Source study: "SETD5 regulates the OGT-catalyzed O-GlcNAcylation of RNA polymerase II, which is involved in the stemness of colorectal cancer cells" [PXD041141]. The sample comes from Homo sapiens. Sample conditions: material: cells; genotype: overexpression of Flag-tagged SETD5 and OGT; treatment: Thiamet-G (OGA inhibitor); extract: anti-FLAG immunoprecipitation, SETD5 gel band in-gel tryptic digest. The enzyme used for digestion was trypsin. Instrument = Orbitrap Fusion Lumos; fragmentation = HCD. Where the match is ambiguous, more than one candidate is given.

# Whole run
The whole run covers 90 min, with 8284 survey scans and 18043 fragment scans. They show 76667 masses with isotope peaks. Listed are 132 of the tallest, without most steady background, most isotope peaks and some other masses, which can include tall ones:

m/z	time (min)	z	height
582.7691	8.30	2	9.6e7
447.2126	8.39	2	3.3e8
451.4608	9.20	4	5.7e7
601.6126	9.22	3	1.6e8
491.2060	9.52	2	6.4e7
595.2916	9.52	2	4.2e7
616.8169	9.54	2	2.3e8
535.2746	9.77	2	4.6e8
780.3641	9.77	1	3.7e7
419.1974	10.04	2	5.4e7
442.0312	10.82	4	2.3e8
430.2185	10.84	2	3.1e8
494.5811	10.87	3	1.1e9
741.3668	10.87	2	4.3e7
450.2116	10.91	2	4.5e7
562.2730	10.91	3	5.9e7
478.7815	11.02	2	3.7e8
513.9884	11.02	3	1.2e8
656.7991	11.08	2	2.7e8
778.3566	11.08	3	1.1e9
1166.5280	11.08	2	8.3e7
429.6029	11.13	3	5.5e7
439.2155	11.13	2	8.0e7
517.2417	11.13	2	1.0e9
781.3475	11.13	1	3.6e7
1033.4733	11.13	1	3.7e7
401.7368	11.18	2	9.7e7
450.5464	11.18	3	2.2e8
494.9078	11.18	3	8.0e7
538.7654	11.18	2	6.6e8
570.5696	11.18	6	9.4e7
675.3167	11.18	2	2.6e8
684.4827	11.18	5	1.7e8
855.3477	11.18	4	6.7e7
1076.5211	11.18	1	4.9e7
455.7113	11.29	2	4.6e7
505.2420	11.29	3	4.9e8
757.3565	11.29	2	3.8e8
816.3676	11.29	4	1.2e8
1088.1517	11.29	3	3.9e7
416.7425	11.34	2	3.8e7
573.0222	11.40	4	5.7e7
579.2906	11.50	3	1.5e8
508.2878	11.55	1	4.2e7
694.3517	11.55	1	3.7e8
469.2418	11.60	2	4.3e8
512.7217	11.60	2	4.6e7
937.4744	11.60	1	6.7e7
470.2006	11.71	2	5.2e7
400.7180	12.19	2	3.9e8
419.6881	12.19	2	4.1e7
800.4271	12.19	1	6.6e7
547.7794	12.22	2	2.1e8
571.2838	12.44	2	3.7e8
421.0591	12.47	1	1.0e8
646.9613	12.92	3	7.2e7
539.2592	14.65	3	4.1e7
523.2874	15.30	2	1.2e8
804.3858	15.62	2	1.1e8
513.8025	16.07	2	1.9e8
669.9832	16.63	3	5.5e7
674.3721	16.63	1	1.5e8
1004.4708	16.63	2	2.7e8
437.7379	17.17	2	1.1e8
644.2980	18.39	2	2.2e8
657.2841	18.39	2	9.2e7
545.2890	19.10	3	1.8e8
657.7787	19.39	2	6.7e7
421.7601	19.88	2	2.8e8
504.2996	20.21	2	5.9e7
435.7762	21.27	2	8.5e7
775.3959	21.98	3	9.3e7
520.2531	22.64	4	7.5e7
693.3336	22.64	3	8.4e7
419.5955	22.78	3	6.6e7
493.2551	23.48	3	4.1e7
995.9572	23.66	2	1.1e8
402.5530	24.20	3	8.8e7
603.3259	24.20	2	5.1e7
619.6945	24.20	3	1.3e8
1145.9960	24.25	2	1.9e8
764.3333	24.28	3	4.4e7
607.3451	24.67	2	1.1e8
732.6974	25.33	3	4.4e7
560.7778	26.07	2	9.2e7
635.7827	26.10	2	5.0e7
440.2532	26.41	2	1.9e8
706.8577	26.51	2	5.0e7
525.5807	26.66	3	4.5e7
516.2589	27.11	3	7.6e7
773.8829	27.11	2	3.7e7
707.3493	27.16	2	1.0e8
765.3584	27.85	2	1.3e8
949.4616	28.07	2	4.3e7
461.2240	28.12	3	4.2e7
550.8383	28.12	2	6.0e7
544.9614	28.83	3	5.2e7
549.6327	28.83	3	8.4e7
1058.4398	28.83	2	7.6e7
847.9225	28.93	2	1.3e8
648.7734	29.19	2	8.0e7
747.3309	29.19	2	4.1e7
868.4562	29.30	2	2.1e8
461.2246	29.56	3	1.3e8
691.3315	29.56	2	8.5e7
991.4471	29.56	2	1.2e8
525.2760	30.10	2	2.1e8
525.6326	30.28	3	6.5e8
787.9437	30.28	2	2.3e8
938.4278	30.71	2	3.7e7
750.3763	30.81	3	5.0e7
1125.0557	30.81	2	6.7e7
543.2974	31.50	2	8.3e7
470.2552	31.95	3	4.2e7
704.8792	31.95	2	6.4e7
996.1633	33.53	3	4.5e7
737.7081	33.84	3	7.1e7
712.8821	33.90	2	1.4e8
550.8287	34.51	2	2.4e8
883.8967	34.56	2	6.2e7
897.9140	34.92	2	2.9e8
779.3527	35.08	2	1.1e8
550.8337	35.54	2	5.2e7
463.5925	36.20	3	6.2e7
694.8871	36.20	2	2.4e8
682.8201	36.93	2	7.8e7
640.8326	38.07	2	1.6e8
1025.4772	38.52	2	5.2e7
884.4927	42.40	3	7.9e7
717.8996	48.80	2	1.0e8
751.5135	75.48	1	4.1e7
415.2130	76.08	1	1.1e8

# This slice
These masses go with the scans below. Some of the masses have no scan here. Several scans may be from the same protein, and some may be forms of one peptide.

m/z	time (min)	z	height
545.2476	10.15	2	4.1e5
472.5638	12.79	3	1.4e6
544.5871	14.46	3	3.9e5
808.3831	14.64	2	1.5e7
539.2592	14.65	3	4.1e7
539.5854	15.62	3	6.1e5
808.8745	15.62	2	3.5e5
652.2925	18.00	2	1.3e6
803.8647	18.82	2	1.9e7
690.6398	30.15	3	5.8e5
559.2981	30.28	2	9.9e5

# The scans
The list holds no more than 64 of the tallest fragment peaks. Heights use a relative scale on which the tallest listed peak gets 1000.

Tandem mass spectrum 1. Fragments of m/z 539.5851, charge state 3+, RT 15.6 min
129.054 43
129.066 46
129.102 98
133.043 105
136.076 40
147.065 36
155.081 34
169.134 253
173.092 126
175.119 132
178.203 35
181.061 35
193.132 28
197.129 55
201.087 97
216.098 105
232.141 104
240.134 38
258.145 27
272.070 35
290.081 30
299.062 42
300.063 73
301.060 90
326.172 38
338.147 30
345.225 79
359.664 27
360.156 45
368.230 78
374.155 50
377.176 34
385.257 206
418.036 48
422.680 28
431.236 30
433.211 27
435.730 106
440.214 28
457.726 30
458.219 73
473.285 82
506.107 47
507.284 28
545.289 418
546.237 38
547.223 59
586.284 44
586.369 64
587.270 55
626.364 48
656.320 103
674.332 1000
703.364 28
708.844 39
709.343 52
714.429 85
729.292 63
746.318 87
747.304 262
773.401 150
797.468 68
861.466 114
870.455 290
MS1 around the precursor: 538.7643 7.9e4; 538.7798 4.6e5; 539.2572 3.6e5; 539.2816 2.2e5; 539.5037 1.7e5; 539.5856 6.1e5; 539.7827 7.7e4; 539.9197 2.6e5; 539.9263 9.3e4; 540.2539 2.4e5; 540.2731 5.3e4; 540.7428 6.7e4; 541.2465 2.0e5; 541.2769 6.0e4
Candidates:
* AEKQ[Deamidated]EC[Carbamidomethyl]PVEC[Carbamidomethyl]PLR | 98%
From: Histone-lysine N-methyltransferase SETD5 (SETD5, Q9C0A6)
Labelled peaks: {"y1": 175.119, "y3": 385.257, "y3++": 193.132, "y4": 545.289, "y5": 674.332, "y6": 773.401, "y7": 870.455, "y7++": 435.730, "y11++": 708.844, "b2": 201.087, "b5": 587.270, "b6": 747.304, "b6++": 374.155, "b7++": 422.680, "y3-NH3": 368.230, "y5-H2O": 656.320, "b4-H2O": 440.214, "b6-H2O": 729.292, "a2": 173.092, "internal PV-CO": 169.134, "internal PV": 197.129, "internal EK-H2O": 240.134, "internal EK": 258.145, "internal EC[Carbamidomethyl]-H2O": 272.070, "internal EC[Carbamidomethyl]": 290.081, "internal PVE": 326.172, "internal KQ[Deamidated]EC[Carbamidomethyl]": 547.223, "imm. C(cam)": 133.043, "y11++ 13C": 709.343}

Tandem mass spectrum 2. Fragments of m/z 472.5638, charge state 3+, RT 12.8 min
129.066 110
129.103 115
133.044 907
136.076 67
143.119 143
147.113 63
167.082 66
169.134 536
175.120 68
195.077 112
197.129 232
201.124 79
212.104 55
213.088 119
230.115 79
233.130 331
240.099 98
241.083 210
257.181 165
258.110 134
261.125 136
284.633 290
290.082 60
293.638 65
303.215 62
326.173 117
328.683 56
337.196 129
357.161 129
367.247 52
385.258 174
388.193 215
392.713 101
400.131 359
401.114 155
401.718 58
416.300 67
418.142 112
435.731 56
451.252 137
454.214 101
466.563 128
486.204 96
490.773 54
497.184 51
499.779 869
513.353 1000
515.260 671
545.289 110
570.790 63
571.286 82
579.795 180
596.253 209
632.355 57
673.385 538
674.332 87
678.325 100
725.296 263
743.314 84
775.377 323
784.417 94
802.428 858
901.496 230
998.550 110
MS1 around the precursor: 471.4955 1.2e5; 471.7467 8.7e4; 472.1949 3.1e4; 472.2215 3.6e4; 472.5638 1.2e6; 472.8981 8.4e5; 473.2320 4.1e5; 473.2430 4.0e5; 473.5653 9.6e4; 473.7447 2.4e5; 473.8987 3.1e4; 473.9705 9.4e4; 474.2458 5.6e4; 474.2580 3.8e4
Candidates: unknown

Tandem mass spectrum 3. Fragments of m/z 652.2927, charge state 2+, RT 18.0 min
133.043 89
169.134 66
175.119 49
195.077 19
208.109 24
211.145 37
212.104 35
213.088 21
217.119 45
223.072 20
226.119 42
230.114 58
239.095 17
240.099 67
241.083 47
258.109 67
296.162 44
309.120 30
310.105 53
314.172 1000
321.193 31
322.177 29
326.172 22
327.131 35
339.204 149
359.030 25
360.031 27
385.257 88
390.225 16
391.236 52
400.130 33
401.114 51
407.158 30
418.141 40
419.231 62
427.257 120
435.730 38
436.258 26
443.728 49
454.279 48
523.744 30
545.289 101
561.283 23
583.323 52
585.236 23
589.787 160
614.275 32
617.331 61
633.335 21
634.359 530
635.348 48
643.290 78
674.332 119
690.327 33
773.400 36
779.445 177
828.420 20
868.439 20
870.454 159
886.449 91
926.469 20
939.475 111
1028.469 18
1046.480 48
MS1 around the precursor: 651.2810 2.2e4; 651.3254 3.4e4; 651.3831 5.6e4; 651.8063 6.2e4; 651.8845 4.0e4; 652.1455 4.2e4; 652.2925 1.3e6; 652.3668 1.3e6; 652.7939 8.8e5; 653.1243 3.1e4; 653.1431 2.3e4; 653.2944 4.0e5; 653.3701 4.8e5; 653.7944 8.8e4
Relative to scan 1, the neutral mass is about 313.16 Da lighter. Shared peaks include scan 1's y1, y3, y4, y5 and y6.
Candidates:
* QEC[Carbamidomethyl]P[Oxidation]VEC[Carbamidomethyl]PLR | 90%
From: Histone-lysine N-methyltransferase SETD5 (SETD5, Q9C0A6)
Labelled peaks: {"y1": 175.119, "y3": 385.257, "y4": 545.289, "y5": 674.332, "y6": 773.400, "y7": 886.449, "y7++": 443.728, "y8": 1046.480, "y8++": 523.744, "b2": 258.109, "b3": 418.141, "y7-H2O": 868.439, "y8-H2O": 1028.469, "b2-H2O": 240.099, "b2-NH3": 241.083, "b3-H2O": 400.130, "b3-NH3": 401.114, "a2": 230.114, "precursor-H2O++": 643.290, "imm. C(cam)": 133.043}

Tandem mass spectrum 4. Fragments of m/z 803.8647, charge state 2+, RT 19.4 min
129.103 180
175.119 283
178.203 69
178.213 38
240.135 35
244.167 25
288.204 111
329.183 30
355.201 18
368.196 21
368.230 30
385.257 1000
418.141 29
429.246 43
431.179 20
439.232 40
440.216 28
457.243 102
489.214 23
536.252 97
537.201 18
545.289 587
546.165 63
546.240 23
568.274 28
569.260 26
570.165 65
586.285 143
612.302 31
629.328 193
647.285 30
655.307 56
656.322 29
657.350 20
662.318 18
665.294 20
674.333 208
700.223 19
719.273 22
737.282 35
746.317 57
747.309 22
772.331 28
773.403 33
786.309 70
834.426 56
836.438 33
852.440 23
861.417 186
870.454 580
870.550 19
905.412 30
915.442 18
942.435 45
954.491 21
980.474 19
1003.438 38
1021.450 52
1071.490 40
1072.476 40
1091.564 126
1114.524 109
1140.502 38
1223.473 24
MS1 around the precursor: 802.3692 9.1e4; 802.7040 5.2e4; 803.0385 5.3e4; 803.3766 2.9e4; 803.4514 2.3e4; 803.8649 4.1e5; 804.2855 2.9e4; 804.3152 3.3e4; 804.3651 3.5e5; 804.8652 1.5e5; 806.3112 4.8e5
Candidates:
* AEKQEC[Carbamidomethyl]PVEC[Trioxidation]PLR | 90%
From: Histone-lysine N-methyltransferase SETD5 (SETD5, Q9C0A6)
Labelled peaks: {"y1": 175.119, "y2": 288.204, "y3": 385.257, "y4": 536.252, "y5": 665.294, "y7": 861.417, "y8": 1021.450, "b3": 329.183, "b4": 457.243, "b5": 586.285, "b6": 746.317, "b8": 942.435, "b9": 1071.490, "y3-NH3": 368.230, "y5-H2O": 647.285, "y8-H2O": 1003.438, "b4-H2O": 439.232, "b4-NH3": 440.216, "b5-H2O": 568.274, "b5-NH3": 569.260, "a4": 429.246, "internal QEC[Carbamidomethyl]": 418.141, "internal KQEC[Carbamidomethyl]": 546.240}

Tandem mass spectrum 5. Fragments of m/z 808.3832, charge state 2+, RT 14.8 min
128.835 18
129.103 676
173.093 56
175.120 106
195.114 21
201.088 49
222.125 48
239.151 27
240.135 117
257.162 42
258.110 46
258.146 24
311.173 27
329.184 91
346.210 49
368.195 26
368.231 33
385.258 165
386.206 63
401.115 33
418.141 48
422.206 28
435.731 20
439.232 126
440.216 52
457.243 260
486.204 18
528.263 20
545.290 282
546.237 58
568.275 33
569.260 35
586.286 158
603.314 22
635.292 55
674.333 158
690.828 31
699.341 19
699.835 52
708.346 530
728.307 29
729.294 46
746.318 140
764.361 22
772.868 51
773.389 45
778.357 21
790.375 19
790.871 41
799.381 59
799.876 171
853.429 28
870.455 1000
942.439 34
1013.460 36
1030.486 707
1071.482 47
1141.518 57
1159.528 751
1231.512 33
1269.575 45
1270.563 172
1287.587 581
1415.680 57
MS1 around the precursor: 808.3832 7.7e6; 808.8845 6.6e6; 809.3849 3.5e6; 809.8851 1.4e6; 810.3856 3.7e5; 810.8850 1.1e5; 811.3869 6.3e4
Compared with scan 1, this peptide measures about 0.98 Da lighter. The peaks in common include scan 1's b2, y1, y3, y4, y5, y7 and y7++. Shifted by that mass, divided by the ion's charge: that scan's b5 to 586.286, b6 to 746.318, y11++ to 708.346.
Candidates:
* AEKQEC[Carbamidomethyl]PVEC[Carbamidomethyl]PLR | 99%
From: Histone-lysine N-methyltransferase SETD5 (SETD5, Q9C0A6)
Labelled peaks: {"y1": 175.120, "y3": 385.258, "y4": 545.290, "y5": 674.333, "y7": 870.455, "y7++": 435.731, "y8": 1030.486, "y9": 1159.528, "y10": 1287.587, "y11": 1415.680, "y11++": 708.346, "y12++": 772.868, "b2": 201.088, "b3": 329.184, "b4": 457.243, "b5": 586.286, "b6": 746.318, "b8": 942.439, "b9": 1071.482, "b10": 1231.512, "y3-NH3": 368.231, "y4-NH3": 528.263, "y7-NH3": 853.429, "y8-NH3": 1013.460, "y9-H2O": 1141.518, "y10-H2O": 1269.575, "y10-NH3": 1270.563, "y10-H2O++": 635.292, "y11-H2O++": 699.341, "y11-NH3++": 699.835, "y12-NH3++": 764.361, "b3-H2O": 311.173, "b4-H2O": 439.232, "b4-NH3": 440.216, "b5-H2O": 568.275, "b5-NH3": 569.260, "b6-H2O": 728.307, "b6-NH3": 729.294, "a2": 173.093, "precursor-H2O++": 799.381, "precursor-NH3++": 799.876, "internal EK-H2O": 240.135, "internal KQ": 257.162, "internal QE": 258.110, "internal EK": 258.146, "internal EKQ-H2O": 368.195, "internal EKQ": 386.206, "internal QEC[Carbamidomethyl]": 418.141, "internal EC[Carbamidomethyl]PV": 486.204, "internal KQEC[Carbamidomethyl]": 546.237}

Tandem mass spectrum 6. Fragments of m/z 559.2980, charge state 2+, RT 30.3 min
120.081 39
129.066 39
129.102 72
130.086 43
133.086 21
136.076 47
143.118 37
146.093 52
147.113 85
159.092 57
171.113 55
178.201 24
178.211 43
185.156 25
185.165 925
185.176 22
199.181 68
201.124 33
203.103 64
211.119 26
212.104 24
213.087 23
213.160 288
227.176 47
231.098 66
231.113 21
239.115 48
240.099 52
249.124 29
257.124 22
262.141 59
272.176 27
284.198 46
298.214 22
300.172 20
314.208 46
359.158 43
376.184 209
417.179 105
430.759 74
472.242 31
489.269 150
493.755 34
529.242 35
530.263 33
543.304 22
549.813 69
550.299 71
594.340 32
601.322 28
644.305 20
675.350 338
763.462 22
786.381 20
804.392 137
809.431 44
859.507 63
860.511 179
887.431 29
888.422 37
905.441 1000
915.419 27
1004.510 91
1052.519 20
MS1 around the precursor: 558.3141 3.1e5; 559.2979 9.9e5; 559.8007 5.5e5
Candidates:
* LVTEWLNDK | 99%
From: Histone-lysine N-methyltransferase SETD5 (SETD5, Q9C0A6)
Labelled peaks: {"y1": 147.113, "y2": 262.141, "y3": 376.184, "y4": 489.269, "y5": 675.350, "y6": 804.392, "y7": 905.441, "y8": 1004.510, "b2": 213.160, "b3": 314.208, "y1-H2O": 129.102, "y1-NH3": 130.086, "y3-NH3": 359.158, "y4-NH3": 472.242, "y6-H2O": 786.381, "y7-H2O": 887.431, "y7-NH3": 888.422, "y8-H2O++": 493.755, "a2": 185.165, "precursor-H2O++": 550.299, "internal VT": 201.124, "internal TE-CO": 203.103, "internal TE-H2O": 213.087, "internal TE": 231.098, "internal WL-CO": 272.176, "internal WL": 300.172, "internal TEW": 417.179, "internal WLND": 529.242, "internal TEWL": 530.263, "imm. W": 159.092}

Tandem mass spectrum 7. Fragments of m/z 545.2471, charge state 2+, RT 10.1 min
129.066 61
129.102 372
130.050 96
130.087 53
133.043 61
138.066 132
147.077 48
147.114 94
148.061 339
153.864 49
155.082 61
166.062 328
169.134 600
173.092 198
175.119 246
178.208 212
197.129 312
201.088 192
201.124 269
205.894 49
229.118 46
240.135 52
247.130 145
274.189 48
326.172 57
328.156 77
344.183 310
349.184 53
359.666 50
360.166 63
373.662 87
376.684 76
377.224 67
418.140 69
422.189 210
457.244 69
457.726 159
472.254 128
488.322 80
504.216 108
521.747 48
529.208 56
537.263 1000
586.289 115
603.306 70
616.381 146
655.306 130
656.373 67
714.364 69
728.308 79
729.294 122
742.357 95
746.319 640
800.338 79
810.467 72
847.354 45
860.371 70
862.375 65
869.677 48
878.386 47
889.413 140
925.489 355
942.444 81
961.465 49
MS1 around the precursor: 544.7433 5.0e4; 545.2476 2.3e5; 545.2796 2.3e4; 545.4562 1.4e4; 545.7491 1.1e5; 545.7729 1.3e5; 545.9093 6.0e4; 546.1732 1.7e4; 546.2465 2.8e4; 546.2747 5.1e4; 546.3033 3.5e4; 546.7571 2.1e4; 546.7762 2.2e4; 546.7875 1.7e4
Relative to scan 5, this peptide measures about 526.27 Da lighter. Recurring here: that scan's b2, b4, b5, b6 and b8. Moved by the same mass: scan 5's y5 to 148.061 (y1 here), y7 to 344.183 (y3 here), y8 to 504.216 (y4 here), y11 to 889.413 (y7 here).
Candidates:
* AEKQEC[Carbamidomethyl]PVE | 99%
From: Histone-lysine N-methyltransferase SETD5 (SETD5, Q9C0A6)
Labelled peaks: {"y1": 148.061, "y2": 247.130, "y3": 344.183, "y4": 504.216, "y7": 889.413, "b2": 201.088, "b4": 457.244, "b5": 586.289, "b6": 746.319, "b6++": 373.662, "b7++": 422.189, "b8": 942.444, "y1-H2O": 130.050, "y2-H2O": 229.118, "y3-H2O": 326.172, "b6-H2O": 728.308, "b6-NH3": 729.294, "a2": 173.092, "internal QEC[Carbamidomethyl]": 418.140, "imm. C(cam)": 133.043}

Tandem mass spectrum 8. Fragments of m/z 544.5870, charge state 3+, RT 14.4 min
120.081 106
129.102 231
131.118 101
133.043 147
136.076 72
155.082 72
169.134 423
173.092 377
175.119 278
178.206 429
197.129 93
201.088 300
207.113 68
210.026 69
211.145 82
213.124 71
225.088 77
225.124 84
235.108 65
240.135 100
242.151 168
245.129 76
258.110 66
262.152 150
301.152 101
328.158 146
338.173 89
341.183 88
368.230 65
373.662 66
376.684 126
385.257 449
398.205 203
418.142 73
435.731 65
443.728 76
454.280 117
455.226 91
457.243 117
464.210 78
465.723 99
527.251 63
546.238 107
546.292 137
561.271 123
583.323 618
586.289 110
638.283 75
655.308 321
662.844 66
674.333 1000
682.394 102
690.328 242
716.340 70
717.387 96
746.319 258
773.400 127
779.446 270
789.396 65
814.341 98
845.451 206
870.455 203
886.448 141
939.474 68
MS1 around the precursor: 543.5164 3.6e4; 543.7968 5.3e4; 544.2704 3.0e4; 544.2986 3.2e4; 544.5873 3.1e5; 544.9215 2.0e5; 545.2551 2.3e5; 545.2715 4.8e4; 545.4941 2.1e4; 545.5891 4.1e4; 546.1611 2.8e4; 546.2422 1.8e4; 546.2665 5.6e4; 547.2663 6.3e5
Compared with scan 5, this peptide measures about 15.99 Da heavier. Shared peaks include scan 5's b2, b4, b5, b6, y1, y3 and y5. Moved by the same mass, divided by the ion's charge: that scan's y7 to 886.448, y7++ to 443.728, y11++ to 716.340.
Candidates:
* AEKQEC[Carbamidomethyl]P[Oxidation]VEC[Carbamidomethyl]PLR | 75%
From: Histone-lysine N-methyltransferase SETD5 (SETD5, Q9C0A6), if the peptide is right
Labelled peaks: {"y1": 175.119, "y3": 385.257, "y5": 674.333, "y6": 773.400, "y7": 886.448, "y7++": 443.728, "y11++": 716.340, "b2": 201.088, "b4": 457.243, "b5": 586.289, "b6": 746.319, "b6++": 373.662, "y3-NH3": 368.230, "a2": 173.092, "internal QEC[Carbamidomethyl]": 418.142, "internal KQEC[Carbamidomethyl]": 546.238, "imm. C(cam)": 133.043}

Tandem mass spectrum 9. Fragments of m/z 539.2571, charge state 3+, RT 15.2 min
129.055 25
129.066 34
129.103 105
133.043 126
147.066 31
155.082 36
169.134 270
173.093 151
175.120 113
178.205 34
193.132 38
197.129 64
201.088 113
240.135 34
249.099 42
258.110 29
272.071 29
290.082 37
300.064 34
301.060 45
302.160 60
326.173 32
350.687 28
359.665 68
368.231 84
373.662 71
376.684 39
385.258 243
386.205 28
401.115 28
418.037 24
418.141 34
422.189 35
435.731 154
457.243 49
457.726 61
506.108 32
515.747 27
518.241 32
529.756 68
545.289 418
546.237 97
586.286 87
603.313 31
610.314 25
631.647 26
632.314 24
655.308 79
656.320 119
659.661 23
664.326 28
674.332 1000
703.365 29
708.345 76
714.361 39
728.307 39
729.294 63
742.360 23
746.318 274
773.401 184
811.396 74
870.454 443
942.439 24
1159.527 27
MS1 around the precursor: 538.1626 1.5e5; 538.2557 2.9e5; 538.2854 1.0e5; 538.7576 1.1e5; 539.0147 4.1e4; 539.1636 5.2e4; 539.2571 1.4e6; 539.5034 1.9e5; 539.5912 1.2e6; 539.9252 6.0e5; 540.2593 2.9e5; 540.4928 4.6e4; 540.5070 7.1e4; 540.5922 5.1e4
Same neutral mass as scan 5, in a different charge state and at about the same time. Shared peaks include that scan's y1, y3, y4, y5, y7, y7++, y9 and y11++.
Candidates:
* AEKQEC[Carbamidomethyl]PVEC[Carbamidomethyl]PLR | 99%
From: Histone-lysine N-methyltransferase SETD5 (SETD5, Q9C0A6)
Labelled peaks: {"y1": 175.120, "y3": 385.258, "y3++": 193.132, "y4": 545.289, "y5": 674.332, "y6": 773.401, "y7": 870.454, "y7++": 435.731, "y8++": 515.747, "y9": 1159.527, "y11++": 708.345, "b2": 201.088, "b4": 457.243, "b5": 586.286, "b6": 746.318, "b6++": 373.662, "b7++": 422.189, "b8": 942.439, "y3-NH3": 368.231, "y5-H2O": 656.320, "b6-H2O": 728.307, "b6-NH3": 729.294, "a2": 173.093, "internal PV-CO": 169.134, "internal PV": 197.129, "internal QE": 258.110, "internal EC[Carbamidomethyl]-H2O": 272.071, "internal EC[Carbamidomethyl]": 290.082, "internal PVE": 326.173, "internal EKQ": 386.205, "internal QEC[Carbamidomethyl]": 418.141, "internal KQEC[Carbamidomethyl]": 546.237, "imm. C(cam)": 133.043}

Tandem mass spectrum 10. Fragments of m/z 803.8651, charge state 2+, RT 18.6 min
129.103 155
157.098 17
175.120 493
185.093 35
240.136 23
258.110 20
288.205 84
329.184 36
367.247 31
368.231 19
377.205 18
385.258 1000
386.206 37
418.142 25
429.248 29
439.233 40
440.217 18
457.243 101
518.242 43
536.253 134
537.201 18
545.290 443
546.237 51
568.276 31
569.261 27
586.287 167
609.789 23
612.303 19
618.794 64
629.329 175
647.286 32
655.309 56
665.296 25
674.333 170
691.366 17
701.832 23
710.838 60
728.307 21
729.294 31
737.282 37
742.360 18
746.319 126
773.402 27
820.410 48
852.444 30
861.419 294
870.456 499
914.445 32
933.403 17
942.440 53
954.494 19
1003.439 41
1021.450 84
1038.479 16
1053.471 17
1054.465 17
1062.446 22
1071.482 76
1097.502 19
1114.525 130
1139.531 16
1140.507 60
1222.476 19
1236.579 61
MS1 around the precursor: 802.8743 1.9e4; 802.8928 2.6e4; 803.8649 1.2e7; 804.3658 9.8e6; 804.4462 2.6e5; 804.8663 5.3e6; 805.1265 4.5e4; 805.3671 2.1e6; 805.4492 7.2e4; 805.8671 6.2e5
The same precursor as scan 4. Recurring here: scan 4's b9, y1, y2, y3, y4, y5, y7 and y8.
Candidates:
* AEKQEC[Carbamidomethyl]PVEC[Trioxidation]PLR | 90%
From: Histone-lysine N-methyltransferase SETD5 (SETD5, Q9C0A6)
Labelled peaks: {"y1": 175.120, "y2": 288.205, "y3": 385.258, "y4": 536.253, "y5": 665.296, "y7": 861.419, "y8": 1021.450, "b3": 329.184, "b4": 457.243, "b5": 586.287, "b6": 746.319, "b8": 942.440, "b9": 1071.482, "b10": 1222.476, "y3-H2O": 367.247, "y3-NH3": 368.231, "y4-H2O": 518.242, "y5-H2O": 647.286, "y8-H2O": 1003.439, "b4-H2O": 439.233, "b4-NH3": 440.217, "b5-H2O": 568.276, "b5-NH3": 569.261, "b6-H2O": 728.307, "b6-NH3": 729.294, "b9-H2O": 1053.471, "b9-NH3": 1054.465, "a4": 429.248, "a8": 914.445, "internal QE": 258.110, "internal EKQ": 386.206, "internal QEC[Carbamidomethyl]": 418.142, "internal KQEC[Carbamidomethyl]": 546.237}

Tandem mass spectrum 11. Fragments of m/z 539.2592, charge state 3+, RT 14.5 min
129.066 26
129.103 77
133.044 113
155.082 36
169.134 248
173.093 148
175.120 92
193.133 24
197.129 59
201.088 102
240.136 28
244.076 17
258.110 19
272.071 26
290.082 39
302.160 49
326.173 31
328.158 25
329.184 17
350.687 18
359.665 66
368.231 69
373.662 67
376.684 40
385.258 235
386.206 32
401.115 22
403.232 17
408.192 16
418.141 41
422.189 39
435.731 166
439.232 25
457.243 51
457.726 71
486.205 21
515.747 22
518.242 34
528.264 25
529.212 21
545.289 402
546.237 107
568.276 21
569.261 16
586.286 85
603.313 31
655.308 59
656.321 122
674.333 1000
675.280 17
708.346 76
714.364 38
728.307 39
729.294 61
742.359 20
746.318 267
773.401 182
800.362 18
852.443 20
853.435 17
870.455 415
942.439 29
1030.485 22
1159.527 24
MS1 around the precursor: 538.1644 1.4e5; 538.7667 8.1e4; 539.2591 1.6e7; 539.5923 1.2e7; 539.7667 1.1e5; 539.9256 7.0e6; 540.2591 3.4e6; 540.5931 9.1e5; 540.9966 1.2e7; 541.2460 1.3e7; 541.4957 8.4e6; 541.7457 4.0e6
Same neutral mass as scan 5, in a different charge state and at about the same time. Shared peaks include scan 5's y3, y4, y5, y7, y7++, y8, y9 and y11++.
Candidates:
* AEKQEC[Carbamidomethyl]PVEC[Carbamidomethyl]PLR | 99%
From: Histone-lysine N-methyltransferase SETD5 (SETD5, Q9C0A6)
Labelled peaks: {"y1": 175.120, "y3": 385.258, "y3++": 193.133, "y4": 545.289, "y5": 674.333, "y6": 773.401, "y7": 870.455, "y7++": 435.731, "y8": 1030.485, "y8++": 515.747, "y9": 1159.527, "y11++": 708.346, "b2": 201.088, "b3": 329.184, "b4": 457.243, "b5": 586.286, "b6": 746.318, "b6++": 373.662, "b7++": 422.189, "b8": 942.439, "y3-NH3": 368.231, "y4-NH3": 528.264, "y5-H2O": 656.321, "y7-H2O": 852.443, "y7-NH3": 853.435, "b4-H2O": 439.232, "b5-H2O": 568.276, "b5-NH3": 569.261, "b6-H2O": 728.307, "b6-NH3": 729.294, "a2": 173.093, "internal PV-CO": 169.134, "internal PV": 197.129, "internal QE": 258.110, "internal EC[Carbamidomethyl]-H2O": 272.071, "internal EC[Carbamidomethyl]": 290.082, "internal PVE": 326.173, "internal EKQ": 386.206, "internal QEC[Carbamidomethyl]": 418.141, "internal EC[Carbamidomethyl]PV": 486.205, "internal KQEC[Carbamidomethyl]": 546.237, "imm. C(cam)": 133.044}

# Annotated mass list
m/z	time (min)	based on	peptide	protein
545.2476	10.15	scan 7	AEKQEC[Carbamidomethyl]PVE	SETD5
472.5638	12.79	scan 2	no label	-
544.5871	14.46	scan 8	AEKQEC[Carbamidomethyl]P[Oxidation]VEC[Carbamidomethyl]PLR (uncertain)	SETD5, if the peptide is right
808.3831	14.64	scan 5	AEKQEC[Carbamidomethyl]PVEC[Carbamidomethyl]PLR	SETD5
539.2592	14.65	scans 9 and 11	AEKQEC[Carbamidomethyl]PVEC[Carbamidomethyl]PLR	SETD5
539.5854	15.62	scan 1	AEKQ[Deamidated]EC[Carbamidomethyl]PVEC[Carbamidomethyl]PLR	SETD5
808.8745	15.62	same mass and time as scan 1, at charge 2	AEKQ[Deamidated]EC[Carbamidomethyl]PVEC[Carbamidomethyl]PLR	SETD5
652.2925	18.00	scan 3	QEC[Carbamidomethyl]P[Oxidation]VEC[Carbamidomethyl]PLR	SETD5
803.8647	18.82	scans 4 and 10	AEKQEC[Carbamidomethyl]PVEC[Trioxidation]PLR	SETD5
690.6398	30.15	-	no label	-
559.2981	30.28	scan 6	LVTEWLNDK	SETD5

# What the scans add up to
- Scans 1, 3, 4, 5, 6, 7, 9, 10 and 11: 4 peptides of Histone-lysine N-methyltransferase SETD5 (SETD5, Q9C0A6). These scans cover residues 703-724 of its 1442 residues. Scan 8 may belong here too.